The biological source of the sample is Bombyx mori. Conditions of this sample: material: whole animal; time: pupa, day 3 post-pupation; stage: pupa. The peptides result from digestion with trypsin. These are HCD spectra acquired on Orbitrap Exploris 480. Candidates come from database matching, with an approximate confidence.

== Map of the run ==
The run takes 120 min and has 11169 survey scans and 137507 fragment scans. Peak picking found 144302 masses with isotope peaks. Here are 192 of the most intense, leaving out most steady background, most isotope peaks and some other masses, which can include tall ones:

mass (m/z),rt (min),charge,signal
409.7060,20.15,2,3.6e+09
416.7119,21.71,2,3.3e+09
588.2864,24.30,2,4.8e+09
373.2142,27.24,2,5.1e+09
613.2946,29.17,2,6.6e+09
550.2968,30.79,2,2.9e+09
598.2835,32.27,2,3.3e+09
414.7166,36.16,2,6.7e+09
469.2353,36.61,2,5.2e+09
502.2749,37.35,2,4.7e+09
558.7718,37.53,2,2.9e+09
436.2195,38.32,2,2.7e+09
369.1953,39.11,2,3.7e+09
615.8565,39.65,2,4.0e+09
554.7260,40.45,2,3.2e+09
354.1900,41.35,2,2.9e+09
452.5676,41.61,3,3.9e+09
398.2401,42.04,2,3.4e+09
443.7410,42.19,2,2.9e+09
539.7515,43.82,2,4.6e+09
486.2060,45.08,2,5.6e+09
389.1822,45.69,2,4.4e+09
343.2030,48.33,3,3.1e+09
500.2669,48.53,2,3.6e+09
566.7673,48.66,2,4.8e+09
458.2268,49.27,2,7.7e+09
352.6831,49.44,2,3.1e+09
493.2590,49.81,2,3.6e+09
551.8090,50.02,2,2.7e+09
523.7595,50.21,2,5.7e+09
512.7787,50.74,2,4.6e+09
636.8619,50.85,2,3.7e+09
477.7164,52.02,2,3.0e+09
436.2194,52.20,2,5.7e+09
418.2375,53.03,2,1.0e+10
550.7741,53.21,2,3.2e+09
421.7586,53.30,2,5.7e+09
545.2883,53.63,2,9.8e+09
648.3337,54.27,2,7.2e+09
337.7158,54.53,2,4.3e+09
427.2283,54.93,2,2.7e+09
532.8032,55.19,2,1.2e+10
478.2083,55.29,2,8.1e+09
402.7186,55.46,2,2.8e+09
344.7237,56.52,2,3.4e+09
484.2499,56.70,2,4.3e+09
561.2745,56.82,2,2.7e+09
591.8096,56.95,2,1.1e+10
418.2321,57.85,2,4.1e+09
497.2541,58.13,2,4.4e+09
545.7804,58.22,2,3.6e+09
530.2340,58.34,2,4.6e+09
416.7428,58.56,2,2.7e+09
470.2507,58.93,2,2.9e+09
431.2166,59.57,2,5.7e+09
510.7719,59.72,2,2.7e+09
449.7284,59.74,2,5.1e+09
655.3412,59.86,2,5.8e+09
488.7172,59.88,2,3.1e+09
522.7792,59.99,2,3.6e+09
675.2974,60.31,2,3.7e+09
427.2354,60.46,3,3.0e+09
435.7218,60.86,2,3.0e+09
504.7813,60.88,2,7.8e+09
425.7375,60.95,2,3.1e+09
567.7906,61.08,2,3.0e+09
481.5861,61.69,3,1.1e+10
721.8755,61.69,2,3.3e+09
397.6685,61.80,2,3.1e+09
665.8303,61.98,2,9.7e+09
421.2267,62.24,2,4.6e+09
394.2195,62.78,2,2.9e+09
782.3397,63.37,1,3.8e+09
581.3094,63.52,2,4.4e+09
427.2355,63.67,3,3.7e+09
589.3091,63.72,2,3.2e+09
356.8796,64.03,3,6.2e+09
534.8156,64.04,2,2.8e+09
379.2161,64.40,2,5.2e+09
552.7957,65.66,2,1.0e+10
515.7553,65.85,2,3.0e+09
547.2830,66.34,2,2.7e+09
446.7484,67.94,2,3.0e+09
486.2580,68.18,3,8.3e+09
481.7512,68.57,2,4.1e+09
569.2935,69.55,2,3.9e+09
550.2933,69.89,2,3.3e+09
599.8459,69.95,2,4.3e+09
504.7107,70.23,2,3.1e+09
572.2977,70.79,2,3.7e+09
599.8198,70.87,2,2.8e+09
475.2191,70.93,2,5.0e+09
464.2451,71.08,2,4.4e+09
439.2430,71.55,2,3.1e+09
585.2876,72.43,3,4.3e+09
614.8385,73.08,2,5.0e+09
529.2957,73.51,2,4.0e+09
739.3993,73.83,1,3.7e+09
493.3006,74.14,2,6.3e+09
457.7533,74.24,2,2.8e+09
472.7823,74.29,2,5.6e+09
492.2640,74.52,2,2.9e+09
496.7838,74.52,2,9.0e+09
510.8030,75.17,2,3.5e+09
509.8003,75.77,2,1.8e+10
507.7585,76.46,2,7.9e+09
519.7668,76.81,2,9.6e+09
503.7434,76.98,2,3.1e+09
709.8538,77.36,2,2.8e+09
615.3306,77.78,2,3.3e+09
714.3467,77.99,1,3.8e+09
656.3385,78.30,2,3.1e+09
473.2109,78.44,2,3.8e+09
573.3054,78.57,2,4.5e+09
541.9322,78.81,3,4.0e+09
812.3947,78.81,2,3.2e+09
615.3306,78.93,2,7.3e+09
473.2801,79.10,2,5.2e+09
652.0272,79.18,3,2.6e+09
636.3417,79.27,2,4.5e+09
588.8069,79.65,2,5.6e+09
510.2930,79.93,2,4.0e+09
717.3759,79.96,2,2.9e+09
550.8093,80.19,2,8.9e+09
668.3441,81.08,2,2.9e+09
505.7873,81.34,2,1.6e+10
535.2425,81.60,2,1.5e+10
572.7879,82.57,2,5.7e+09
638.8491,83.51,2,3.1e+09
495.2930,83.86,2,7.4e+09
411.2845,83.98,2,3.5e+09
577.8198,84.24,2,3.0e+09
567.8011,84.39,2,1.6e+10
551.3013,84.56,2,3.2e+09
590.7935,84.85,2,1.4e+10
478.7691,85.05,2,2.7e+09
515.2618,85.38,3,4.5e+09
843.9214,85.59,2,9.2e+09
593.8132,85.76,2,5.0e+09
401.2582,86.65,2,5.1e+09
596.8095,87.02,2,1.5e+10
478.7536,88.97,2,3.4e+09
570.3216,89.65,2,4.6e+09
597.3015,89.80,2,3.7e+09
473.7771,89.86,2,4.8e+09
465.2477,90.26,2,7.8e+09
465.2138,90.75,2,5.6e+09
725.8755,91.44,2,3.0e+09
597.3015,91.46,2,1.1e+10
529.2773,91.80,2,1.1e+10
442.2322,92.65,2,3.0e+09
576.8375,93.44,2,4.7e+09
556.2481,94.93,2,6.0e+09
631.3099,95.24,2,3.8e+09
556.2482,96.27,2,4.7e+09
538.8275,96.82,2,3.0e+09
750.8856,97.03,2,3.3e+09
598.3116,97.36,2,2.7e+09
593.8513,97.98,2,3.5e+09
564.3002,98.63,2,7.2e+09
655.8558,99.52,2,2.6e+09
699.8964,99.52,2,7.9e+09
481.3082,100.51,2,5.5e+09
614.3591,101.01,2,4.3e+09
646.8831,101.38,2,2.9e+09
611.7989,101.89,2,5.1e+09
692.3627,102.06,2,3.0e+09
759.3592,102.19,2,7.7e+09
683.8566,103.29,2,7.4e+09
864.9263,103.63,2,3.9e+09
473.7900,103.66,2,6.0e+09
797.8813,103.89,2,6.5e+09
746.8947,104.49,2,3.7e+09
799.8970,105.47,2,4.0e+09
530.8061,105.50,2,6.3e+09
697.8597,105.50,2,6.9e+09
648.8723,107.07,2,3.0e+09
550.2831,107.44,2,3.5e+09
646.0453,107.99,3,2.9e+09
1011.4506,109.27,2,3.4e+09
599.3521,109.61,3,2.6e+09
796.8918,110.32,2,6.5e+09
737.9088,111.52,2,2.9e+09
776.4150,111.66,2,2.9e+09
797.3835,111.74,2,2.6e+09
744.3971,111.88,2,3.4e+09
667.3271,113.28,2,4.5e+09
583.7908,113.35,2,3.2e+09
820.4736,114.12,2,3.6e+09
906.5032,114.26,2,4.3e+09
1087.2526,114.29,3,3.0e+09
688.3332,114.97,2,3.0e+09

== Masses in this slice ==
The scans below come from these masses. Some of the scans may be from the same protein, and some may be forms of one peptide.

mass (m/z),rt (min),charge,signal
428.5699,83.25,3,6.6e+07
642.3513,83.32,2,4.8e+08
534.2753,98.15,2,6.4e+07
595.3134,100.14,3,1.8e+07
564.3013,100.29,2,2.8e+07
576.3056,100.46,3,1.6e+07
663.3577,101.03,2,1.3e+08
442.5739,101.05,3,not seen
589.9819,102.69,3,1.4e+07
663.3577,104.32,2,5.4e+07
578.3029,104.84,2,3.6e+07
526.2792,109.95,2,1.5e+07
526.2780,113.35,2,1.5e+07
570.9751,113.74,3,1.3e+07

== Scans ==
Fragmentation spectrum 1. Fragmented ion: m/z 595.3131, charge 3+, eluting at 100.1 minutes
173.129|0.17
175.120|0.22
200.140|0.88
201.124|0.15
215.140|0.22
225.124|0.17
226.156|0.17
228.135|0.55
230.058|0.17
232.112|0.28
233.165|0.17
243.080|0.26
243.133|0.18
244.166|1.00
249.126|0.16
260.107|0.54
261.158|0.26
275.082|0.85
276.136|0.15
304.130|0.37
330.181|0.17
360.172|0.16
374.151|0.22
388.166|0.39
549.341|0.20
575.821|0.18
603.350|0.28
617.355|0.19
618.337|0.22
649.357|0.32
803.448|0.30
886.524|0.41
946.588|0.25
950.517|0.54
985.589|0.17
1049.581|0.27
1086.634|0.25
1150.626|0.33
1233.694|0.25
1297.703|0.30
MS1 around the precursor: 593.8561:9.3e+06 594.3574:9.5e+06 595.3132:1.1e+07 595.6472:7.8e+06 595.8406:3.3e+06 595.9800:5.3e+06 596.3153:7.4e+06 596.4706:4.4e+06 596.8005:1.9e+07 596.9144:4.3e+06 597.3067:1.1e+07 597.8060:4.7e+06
Peak assignments: 244.17 is y2, 618.34 is y5, 803.45 is y6, 950.52 is y7, 1049.58 is y8, 1150.63 is y9, 575.82 is y9++, 1297.70 is y10, 649.36 is y10++, 260.11 is b2, 374.15 is b3, 226.16 is y2-H2O, 886.52 is y7-CH4SO, 985.59 is y8-CH4SO, 1086.63 is y9-CH4SO, 617.36 is y10-CH4SO++, 232.11 is a2, 388.17 is int. C(+57.02)NI
Suggested sequence: VC(+57.02)NIFTVFK(+57.02)NM(+15.99)LPK (high)
From: Sex-specific storage-protein 1 (SP1, P09179)

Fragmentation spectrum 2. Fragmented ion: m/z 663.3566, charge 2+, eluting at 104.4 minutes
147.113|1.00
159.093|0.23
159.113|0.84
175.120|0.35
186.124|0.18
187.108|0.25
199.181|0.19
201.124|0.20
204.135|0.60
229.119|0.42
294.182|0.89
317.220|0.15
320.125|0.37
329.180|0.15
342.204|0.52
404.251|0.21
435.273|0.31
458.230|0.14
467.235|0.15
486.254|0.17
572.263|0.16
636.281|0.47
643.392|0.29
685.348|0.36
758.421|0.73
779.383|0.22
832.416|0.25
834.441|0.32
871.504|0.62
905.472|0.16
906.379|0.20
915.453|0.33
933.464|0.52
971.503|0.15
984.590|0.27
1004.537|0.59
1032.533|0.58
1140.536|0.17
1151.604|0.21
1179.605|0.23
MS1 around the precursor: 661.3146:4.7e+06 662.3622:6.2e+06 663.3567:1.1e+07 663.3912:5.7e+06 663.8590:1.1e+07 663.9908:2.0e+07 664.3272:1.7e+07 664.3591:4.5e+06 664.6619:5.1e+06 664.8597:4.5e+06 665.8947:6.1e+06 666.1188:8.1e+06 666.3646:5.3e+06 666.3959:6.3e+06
Peak assignments: 147.11 is y1, 294.18 is y2, 572.26 is b4, 685.35 is b5, 832.42 is b6, 933.46 is b7, 467.24 is b7++, 1032.53 is b8, 1179.61 is b9, 915.45 is b7-H2O, 458.23 is b7-H2O++, 905.47 is a7, 1004.54 is a8, 1151.60 is a9
Suggested sequence: (+42.01)-RVC(+57.02)NIFTVFK (low)
From: Sex-specific storage-protein 1 (SP1, P09179), if the peptide is right

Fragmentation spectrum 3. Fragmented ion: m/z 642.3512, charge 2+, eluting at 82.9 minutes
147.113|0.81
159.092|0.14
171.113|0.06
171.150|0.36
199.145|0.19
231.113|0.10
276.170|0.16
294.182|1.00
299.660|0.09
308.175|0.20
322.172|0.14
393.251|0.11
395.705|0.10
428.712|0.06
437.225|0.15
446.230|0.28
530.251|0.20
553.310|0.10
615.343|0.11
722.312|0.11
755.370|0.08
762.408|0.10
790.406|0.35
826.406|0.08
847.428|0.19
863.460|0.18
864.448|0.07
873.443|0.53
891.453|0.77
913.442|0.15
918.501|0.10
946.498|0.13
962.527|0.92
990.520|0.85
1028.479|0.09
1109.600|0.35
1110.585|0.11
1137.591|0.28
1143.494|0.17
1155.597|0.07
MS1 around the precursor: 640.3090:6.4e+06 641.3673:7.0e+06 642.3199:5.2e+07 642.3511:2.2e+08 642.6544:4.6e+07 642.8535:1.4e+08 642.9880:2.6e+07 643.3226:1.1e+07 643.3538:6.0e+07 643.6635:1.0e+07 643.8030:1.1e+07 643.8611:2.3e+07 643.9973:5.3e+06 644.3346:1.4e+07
Peak assignments: 147.11 is y1, 294.18 is y2, 393.25 is y3, 530.25 is b4, 322.17 is b5++, 790.41 is b6, 395.71 is b6++, 891.45 is b7, 446.23 is b7++, 990.52 is b8, 1137.59 is b9, 276.17 is y2-H2O, 873.44 is b7-H2O, 437.23 is b7-H2O++, 762.41 is a6, 863.46 is a7, 962.53 is a8, 1109.60 is a9
Suggested sequence: RVC(+57.02)NIFTVFK (very high)
From: Sex-specific storage-protein 1 (SP1, P09179)

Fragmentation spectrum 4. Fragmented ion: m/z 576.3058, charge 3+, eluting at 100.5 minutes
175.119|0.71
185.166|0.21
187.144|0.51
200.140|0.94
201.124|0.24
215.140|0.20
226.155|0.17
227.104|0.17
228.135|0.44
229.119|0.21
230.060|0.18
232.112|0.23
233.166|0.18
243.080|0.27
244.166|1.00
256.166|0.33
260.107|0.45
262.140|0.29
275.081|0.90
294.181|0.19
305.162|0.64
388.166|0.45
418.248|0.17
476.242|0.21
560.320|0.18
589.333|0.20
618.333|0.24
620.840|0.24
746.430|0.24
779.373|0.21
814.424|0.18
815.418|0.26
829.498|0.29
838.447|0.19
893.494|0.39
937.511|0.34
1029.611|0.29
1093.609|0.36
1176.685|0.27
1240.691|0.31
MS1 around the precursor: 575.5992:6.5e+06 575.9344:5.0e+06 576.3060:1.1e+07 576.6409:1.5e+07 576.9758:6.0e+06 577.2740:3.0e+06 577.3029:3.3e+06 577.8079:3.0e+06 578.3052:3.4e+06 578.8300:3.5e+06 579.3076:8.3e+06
Relative to scan 1, this peptide measures about 57.02 Da lighter. Recurring here: scan 1's b2, y2 and y5. Shifted by that mass, divided by the ion's charge: that scan's y6 to 746.43, y7 to 893.49, y9 to 1093.61, y10 to 1240.69, y10++ to 620.84.
Peak assignments: 244.17 is y2, 618.33 is y5, 746.43 is y6, 893.49 is y7, 1093.61 is y9, 1240.69 is y10, 620.84 is y10++, 814.42 is y13++, 260.11 is b2, 226.16 is y2-H2O, 829.50 is y7-CH4SO, 1029.61 is y9-CH4SO, 1176.69 is y10-CH4SO, 232.11 is a2, 388.17 is int. C(+57.02)NI
Suggested sequence: VC(+57.02)NIFTVFKNM(+15.99)LPK (very high)
From: Sex-specific storage-protein 1 (SP1, P09179)

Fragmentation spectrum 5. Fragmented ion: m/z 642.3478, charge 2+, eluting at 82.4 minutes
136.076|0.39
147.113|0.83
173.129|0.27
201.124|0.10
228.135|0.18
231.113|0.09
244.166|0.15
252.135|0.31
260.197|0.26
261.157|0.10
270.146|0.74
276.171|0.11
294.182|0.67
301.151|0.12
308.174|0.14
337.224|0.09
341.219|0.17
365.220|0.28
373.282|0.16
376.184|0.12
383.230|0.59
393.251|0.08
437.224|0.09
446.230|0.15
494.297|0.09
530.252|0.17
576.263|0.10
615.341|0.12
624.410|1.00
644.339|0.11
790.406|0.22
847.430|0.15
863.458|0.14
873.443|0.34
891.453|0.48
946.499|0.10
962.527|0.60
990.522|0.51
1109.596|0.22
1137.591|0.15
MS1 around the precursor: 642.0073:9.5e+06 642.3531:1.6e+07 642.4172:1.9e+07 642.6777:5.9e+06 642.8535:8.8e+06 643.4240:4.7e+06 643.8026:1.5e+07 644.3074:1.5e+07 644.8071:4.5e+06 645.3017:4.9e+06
Same precursor as scan 3. Recurring here: that scan's b6, b7, b7++, b8, b9, y1, y2 and y3.
Peak assignments: 147.11 is y1, 294.18 is y2, 393.25 is y3, 494.30 is y4, 530.25 is b4, 790.41 is b6, 891.45 is b7, 446.23 is b7++, 990.52 is b8, 1137.59 is b9, 276.17 is y2-H2O, 873.44 is b7-H2O, 437.22 is b7-H2O++, 863.46 is a7, 962.53 is a8, 1109.60 is a9
Suggested sequence: RVC(+57.02)NIFTVFK (high)
From: Sex-specific storage-protein 1 (SP1, P09179)

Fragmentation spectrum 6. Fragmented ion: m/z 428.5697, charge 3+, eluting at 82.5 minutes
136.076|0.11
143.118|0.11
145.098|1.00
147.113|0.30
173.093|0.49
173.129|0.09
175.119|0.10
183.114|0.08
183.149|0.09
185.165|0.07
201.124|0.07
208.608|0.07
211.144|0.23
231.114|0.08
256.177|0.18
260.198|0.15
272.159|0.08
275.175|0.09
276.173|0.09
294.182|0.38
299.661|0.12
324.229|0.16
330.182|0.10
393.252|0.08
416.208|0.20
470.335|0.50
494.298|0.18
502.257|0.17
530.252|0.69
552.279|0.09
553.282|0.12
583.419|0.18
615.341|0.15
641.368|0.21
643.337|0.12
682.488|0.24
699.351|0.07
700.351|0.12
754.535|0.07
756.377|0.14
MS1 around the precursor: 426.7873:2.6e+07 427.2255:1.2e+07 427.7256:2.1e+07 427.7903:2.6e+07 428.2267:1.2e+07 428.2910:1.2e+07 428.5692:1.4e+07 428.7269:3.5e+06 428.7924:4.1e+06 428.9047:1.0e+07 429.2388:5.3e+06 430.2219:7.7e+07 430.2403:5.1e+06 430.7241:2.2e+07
Same neutral mass as scan 3, in a different charge state and at about the same time. Shared peaks include that scan's b4, y1, y2 and y3.
Peak assignments: 147.11 is y1, 294.18 is y2, 393.25 is y3, 494.30 is y4, 641.37 is y5, 256.18 is b2, 416.21 is b3, 208.61 is b3++, 530.25 is b4, 643.34 is b5, 276.17 is y2-H2O, 502.26 is a4, 615.34 is a5
Suggested sequence: RVC(+57.02)NIFTVFK (very high)
From: Sex-specific storage-protein 1 (SP1, P09179)
Probable second peptide in the scan: TAVLPLIK [z=2] - 173.09 is b2, 260.20 is y2, 272.16 is b3, 470.34 is y4, 583.42 is y5, 682.49 is y6

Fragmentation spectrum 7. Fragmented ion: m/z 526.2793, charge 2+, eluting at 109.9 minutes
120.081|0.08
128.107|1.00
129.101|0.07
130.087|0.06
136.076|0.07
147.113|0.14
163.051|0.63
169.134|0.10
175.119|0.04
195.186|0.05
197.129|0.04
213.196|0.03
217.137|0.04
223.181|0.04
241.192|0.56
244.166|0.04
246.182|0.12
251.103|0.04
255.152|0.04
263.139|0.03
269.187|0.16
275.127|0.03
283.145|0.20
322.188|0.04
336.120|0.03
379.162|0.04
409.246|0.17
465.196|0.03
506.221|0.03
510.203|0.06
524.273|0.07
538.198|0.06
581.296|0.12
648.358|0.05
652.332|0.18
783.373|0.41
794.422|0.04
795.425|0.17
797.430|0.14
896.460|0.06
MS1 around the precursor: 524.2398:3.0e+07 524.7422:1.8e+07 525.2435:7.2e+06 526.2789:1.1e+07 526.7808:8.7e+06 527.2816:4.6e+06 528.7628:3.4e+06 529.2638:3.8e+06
Peak assignments: none made
Suggested sequence: unknown

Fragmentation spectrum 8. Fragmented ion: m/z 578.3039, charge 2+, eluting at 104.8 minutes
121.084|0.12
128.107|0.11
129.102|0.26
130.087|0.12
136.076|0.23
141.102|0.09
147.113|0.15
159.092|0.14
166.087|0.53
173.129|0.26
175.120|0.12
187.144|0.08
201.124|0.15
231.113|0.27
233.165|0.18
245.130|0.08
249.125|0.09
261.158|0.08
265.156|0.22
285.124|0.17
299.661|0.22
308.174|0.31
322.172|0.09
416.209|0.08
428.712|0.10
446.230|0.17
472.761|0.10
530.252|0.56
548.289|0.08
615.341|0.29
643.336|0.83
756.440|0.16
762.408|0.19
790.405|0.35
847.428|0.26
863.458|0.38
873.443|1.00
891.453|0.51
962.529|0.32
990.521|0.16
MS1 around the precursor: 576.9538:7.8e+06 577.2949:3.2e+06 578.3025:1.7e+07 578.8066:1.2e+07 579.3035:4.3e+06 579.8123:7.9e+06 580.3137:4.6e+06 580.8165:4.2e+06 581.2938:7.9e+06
Relative to scan 5, this peptide measures about 128.09 Da lighter. Shared peaks include that scan's b4, b6, b7, b7++ and b8. Moved by the same mass: that scan's y3 to 265.16 (y2 here).
Peak assignments: 166.09 is y1, 265.16 is y2, 416.21 is b3, 530.25 is b4, 643.34 is b5, 322.17 is b5++, 790.41 is b6, 891.45 is b7, 446.23 is b7++, 990.52 is b8, 873.44 is b7-H2O, 615.34 is a5, 762.41 is a6, 863.46 is a7, 962.53 is a8, 173.13 is int. TV-CO, 201.12 is int. TV, 231.11 is int. FT-H2O, 233.17 is int. IF-CO, 249.13 is int. FT, 261.16 is int. IF
Suggested sequence: RVC(+57.02)NIFTVF (very high)
From: Sex-specific storage-protein 1 (SP1, P09179)

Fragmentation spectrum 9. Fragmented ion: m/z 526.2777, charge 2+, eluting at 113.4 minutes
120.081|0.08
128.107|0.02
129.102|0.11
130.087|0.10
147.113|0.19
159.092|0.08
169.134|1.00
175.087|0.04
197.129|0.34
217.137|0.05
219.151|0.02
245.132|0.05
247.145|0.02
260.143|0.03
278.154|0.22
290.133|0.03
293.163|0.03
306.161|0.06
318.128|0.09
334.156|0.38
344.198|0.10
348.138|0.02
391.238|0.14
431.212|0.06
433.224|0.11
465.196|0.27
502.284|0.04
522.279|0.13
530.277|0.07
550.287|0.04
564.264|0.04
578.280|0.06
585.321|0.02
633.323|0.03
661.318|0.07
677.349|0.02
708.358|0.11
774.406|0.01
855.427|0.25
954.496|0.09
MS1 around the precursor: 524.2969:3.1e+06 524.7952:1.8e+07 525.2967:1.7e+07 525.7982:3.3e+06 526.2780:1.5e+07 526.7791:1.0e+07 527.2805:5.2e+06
Peak assignments: 147.11 is y1, 278.15 is y2, 391.24 is y3, 522.28 is y4, 708.36 is y5, 855.43 is y6, 954.50 is y7, 197.13 is b2, 344.20 is b3, 530.28 is b4, 661.32 is b5, 774.41 is b6, 129.10 is y1-H2O, 130.09 is y1-NH3, 260.14 is y2-H2O, 169.13 is a2, 502.28 is a4, 633.32 is a5, 217.14 is int. MI-CO, 219.15 is int. VF-CO, 245.13 is int. MI, 247.15 is int. VF, 290.13 is int. WM-CO, 306.16 is int. FW-CO, 318.13 is int. WM, 334.16 is int. FW, 431.21 is int. WMI, 433.22 is int. VFW, 465.20 is int. FWM, 564.26 is int. VFWM, 578.28 is int. FWMI, 120.08 is Imm-F, 159.09 is Imm-W
Suggested sequence: PVFWMIMK (very high)
From: Sex-specific storage-protein 1 (SP1, P09179)

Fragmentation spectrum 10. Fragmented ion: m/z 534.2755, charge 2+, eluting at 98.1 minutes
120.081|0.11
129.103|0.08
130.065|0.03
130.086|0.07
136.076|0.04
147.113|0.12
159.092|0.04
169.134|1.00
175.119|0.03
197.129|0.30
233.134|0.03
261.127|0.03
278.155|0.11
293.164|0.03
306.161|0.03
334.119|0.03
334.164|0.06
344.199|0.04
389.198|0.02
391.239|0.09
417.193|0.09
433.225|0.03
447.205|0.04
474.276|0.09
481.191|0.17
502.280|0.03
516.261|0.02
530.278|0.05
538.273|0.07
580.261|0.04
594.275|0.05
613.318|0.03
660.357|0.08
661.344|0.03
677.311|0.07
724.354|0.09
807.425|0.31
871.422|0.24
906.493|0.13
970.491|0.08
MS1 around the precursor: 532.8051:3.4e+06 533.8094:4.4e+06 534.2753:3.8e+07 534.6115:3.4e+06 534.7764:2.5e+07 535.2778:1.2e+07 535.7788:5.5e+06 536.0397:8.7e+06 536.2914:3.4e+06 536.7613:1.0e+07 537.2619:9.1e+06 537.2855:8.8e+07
Compared with scan 9, the neutral mass is about 16.00 Da heavier. Shared peaks include that scan's b2, b3, b4, y1, y2 and y3. Shifted by that mass: scan 9's b5 to 677.31, y4 to 538.27, y5 to 724.35, y6 to 871.42, y7 to 970.49.
Peak assignments: 147.11 is y1, 278.16 is y2, 391.24 is y3, 538.27 is y4, 724.35 is y5, 871.42 is y6, 970.49 is y7, 197.13 is b2, 344.20 is b3, 530.28 is b4, 677.31 is b5, 129.10 is y1-H2O, 130.09 is y1-NH3, 261.13 is y2-NH3, 474.28 is y4-CH4SO, 660.36 is y5-CH4SO, 807.43 is y6-CH4SO, 906.49 is y7-CH4SO, 613.32 is b5-CH4SO, 169.13 is a2, 502.28 is a4, 433.23 is int. VFW, 447.21 is int. WM(+15.99)I, 481.19 is int. FWM(+15.99), 580.26 is int. VFWM(+15.99), 594.28 is int. FWM(+15.99)I, 120.08 is Imm-F, 159.09 is Imm-W
Suggested sequence: PVFWM(+15.99)IMK (very high)
From: Sex-specific storage-protein 1 (SP1, P09179)

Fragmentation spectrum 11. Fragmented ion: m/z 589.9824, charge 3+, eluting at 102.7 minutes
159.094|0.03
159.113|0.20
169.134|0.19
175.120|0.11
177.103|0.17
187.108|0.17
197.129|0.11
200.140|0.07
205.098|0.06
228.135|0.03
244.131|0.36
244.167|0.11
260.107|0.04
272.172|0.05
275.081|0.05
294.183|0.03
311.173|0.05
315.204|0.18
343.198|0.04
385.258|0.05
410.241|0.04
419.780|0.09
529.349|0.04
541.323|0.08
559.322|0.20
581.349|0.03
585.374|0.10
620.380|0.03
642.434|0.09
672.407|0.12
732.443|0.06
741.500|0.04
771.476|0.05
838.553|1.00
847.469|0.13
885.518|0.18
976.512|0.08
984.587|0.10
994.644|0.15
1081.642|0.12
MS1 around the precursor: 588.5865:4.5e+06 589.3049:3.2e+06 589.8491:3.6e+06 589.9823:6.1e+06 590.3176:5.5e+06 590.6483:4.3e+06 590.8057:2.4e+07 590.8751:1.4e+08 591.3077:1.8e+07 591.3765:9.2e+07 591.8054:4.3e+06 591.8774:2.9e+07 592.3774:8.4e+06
Peak assignments: none made
Suggested sequence: unidentified

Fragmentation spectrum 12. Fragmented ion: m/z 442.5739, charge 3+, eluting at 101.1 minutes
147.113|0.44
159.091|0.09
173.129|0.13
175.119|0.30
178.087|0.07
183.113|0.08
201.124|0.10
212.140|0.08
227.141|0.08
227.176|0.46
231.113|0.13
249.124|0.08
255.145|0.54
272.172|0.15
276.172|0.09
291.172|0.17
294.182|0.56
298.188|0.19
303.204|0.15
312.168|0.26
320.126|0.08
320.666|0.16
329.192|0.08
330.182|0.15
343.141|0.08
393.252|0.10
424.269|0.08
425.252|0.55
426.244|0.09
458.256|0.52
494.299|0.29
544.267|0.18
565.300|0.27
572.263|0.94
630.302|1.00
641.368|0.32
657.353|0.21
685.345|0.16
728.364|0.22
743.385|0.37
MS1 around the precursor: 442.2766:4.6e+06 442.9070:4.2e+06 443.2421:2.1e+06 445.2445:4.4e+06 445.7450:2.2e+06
Relative to scan 3, the neutral mass is about 42.01 Da heavier. The peaks in common include scan 3's y1, y2 and y3. Shifted by that mass: scan 3's b4 to 572.26.
Peak assignments: 147.11 is y1, 294.18 is y2, 393.25 is y3, 494.30 is y4, 641.37 is y5, 298.19 is b2, 572.26 is b4, 685.35 is b5, 276.17 is y2-H2O, 544.27 is a4, 657.35 is a5
Suggested sequence: (+42.01)-RVC(+57.02)NIFTVFK (moderate)
From: Sex-specific storage-protein 1 (SP1, P09179), if the peptide is right

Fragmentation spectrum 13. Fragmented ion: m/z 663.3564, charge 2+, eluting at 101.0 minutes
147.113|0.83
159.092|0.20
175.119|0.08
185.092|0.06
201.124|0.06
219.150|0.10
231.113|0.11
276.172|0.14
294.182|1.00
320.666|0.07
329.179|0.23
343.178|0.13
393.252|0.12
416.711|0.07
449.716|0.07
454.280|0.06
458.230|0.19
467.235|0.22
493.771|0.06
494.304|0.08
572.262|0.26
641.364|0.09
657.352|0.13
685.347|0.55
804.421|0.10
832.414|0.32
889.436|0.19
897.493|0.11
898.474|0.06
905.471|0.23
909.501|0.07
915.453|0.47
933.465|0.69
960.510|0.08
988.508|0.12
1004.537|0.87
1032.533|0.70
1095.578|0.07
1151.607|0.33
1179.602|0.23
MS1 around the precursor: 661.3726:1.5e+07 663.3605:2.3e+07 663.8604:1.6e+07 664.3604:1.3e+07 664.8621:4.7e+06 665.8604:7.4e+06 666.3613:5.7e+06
Against scan 3, this peptide measures about 42.01 Da heavier. Recurring here: scan 3's y1, y2 and y3. Shifted by that mass, divided by the ion's charge: scan 3's b4 to 572.26, b5++ to 343.18, b6 to 832.41, b6++ to 416.71, b7 to 933.47.
Peak assignments: 147.11 is y1, 294.18 is y2, 393.25 is y3, 494.30 is y4, 641.36 is y5, 572.26 is b4, 685.35 is b5, 343.18 is b5++, 832.41 is b6, 416.71 is b6++, 933.47 is b7, 467.24 is b7++, 1032.53 is b8, 1179.60 is b9, 276.17 is y2-H2O, 915.45 is b7-H2O, 458.23 is b7-H2O++, 657.35 is a5, 804.42 is a6, 905.47 is a7, 1004.54 is a8, 1151.61 is a9, 201.12 is int. TV
Suggested sequence: (+42.01)-RVC(+57.02)NIFTVFK (moderate)
From: Sex-specific storage-protein 1 (SP1, P09179), if the peptide is right

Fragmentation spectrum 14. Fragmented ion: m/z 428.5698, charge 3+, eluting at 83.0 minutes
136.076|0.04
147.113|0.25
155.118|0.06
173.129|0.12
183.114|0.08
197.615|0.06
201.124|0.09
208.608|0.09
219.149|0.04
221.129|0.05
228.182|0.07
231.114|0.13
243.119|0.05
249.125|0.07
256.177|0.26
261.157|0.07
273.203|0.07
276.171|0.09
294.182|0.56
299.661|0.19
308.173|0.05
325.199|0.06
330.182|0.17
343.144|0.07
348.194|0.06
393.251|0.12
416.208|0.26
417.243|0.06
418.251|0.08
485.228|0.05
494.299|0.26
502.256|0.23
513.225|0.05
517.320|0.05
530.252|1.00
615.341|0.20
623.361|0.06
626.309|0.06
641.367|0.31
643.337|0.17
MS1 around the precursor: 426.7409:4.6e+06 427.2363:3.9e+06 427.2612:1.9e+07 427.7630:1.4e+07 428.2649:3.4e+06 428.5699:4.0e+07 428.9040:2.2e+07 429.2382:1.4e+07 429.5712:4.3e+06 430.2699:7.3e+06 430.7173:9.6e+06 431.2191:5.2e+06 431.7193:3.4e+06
The same neutral mass as scan 3, at another charge and at about the same time. The peaks in common include scan 3's b4, y1, y2 and y3.
Peak assignments: 147.11 is y1, 294.18 is y2, 393.25 is y3, 494.30 is y4, 641.37 is y5, 256.18 is b2, 416.21 is b3, 208.61 is b3++, 530.25 is b4, 643.34 is b5, 276.17 is y2-H2O, 623.36 is y5-H2O, 513.23 is b4-NH3, 626.31 is b5-NH3, 228.18 is a2, 502.26 is a4, 615.34 is a5, 173.13 is int. TV-CO, 183.11 is int. TV-H2O, 201.12 is int. TV, 221.13 is int. FT-CO, 231.11 is int. FT-H2O, 249.13 is int. FT, 330.18 is int. FTV-H2O, 348.19 is int. FTV
Suggested sequence: RVC(+57.02)NIFTVFK (very high)
From: Sex-specific storage-protein 1 (SP1, P09179)

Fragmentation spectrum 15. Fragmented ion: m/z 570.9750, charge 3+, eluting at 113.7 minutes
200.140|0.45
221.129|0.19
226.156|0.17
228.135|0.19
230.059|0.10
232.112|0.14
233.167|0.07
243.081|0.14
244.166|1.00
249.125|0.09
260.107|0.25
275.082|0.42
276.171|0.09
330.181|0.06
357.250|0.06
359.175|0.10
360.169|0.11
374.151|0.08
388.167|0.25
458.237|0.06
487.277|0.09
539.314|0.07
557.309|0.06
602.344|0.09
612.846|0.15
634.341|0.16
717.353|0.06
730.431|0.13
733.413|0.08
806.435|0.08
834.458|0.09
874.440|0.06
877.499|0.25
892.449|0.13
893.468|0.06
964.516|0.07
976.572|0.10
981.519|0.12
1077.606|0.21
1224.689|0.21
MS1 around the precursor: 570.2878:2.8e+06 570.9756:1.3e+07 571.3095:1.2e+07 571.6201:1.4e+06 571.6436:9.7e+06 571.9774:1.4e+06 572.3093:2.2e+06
Against scan 4, this peptide measures about 15.99 Da lighter. Shared peaks include scan 4's b2 and y2. Shifted by that mass, divided by the ion's charge: that scan's y6 to 730.43, y7 to 877.50, y9 to 1077.61, y10 to 1224.69, y10++ to 612.85.
Peak assignments: 244.17 is y2, 357.25 is y3, 730.43 is y6, 877.50 is y7, 976.57 is y8, 1077.61 is y9, 539.31 is y9++, 1224.69 is y10, 612.85 is y10++, 260.11 is b2, 374.15 is b3, 226.16 is y2-H2O, 232.11 is a2, 200.14 is int. NI-CO, 221.13 is int. FT-CO, 228.14 is int. NI, 249.13 is int. FT, 275.08 is int. C(+57.02)N, 276.17 is int. FK, 359.18 is int. NML, 388.17 is int. C(+57.02)NI
Suggested sequence: VC(+57.02)NIFTVFKNMLPK (very high)
From: Sex-specific storage-protein 1 (SP1, P09179)

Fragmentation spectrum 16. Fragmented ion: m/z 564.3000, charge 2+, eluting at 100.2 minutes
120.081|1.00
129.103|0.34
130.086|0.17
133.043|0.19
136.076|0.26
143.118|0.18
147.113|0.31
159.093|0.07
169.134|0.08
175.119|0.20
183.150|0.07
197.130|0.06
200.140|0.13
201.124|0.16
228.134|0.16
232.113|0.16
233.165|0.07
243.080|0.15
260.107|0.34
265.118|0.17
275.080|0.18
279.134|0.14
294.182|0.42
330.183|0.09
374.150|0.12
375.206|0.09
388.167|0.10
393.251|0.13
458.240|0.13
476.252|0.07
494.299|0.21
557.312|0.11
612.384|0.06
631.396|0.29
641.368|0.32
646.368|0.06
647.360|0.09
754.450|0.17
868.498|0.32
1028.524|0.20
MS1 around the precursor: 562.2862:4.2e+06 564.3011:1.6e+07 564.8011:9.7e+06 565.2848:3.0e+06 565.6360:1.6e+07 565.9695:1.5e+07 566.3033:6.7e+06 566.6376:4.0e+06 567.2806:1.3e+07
Relative to scan 5, the neutral mass is about 156.10 Da lighter. The peaks in common include that scan's y1, y2, y3 and y4. Moved by the same mass: scan 5's b4 to 374.15 (b3 here).
Peak assignments: 147.11 is y1, 294.18 is y2, 393.25 is y3, 494.30 is y4, 641.37 is y5, 754.45 is y6, 868.50 is y7, 1028.52 is y8, 260.11 is b2, 374.15 is b3, 129.10 is y1-H2O, 130.09 is y1-NH3, 232.11 is a2, 200.14 is int. NI-CO, 201.12 is int. TV, 228.13 is int. NI, 275.08 is int. C(+57.02)N, 375.21 is int. NIF, 388.17 is int. C(+57.02)NI, 476.25 is int. NIFT, 120.08 is Imm-F, 133.04 is Imm-C(cam)
Suggested sequence: VC(+57.02)NIFTVFK (very high)
From: Sex-specific storage-protein 1 (SP1, P09179)

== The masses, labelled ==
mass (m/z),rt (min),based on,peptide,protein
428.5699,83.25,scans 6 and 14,RVC(+57.02)NIFTVFK,SP1
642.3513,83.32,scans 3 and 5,RVC(+57.02)NIFTVFK,SP1
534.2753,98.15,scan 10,PVFWM(+15.99)IMK,SP1
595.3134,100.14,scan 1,VC(+57.02)NIFTVFK(+57.02)NM(+15.99)LPK,SP1
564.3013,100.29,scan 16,VC(+57.02)NIFTVFK,SP1
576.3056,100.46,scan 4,VC(+57.02)NIFTVFKNM(+15.99)LPK,SP1
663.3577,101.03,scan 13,(+42.01)-RVC(+57.02)NIFTVFK (uncertain),"SP1, if the peptide is right"
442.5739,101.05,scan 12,(+42.01)-RVC(+57.02)NIFTVFK (uncertain),"SP1, if the peptide is right"
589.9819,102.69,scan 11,no label,-
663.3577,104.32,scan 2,(+42.01)-RVC(+57.02)NIFTVFK (only a guess),"SP1, if the peptide is right"
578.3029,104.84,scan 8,RVC(+57.02)NIFTVF,SP1
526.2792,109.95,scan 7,no label,-
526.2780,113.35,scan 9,PVFWMIMK,SP1
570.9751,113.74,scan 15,VC(+57.02)NIFTVFKNMLPK,SP1

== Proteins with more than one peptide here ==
- Scans 1, 3, 4, 5, 6, 8, 9, 10, 14, 15 and 16: 5 peptides of Sex-specific storage-protein 1 (SP1, P09179). These scans cover residues 427-449 of its 747 residues. Scans 2, 12 and 13 may belong here too.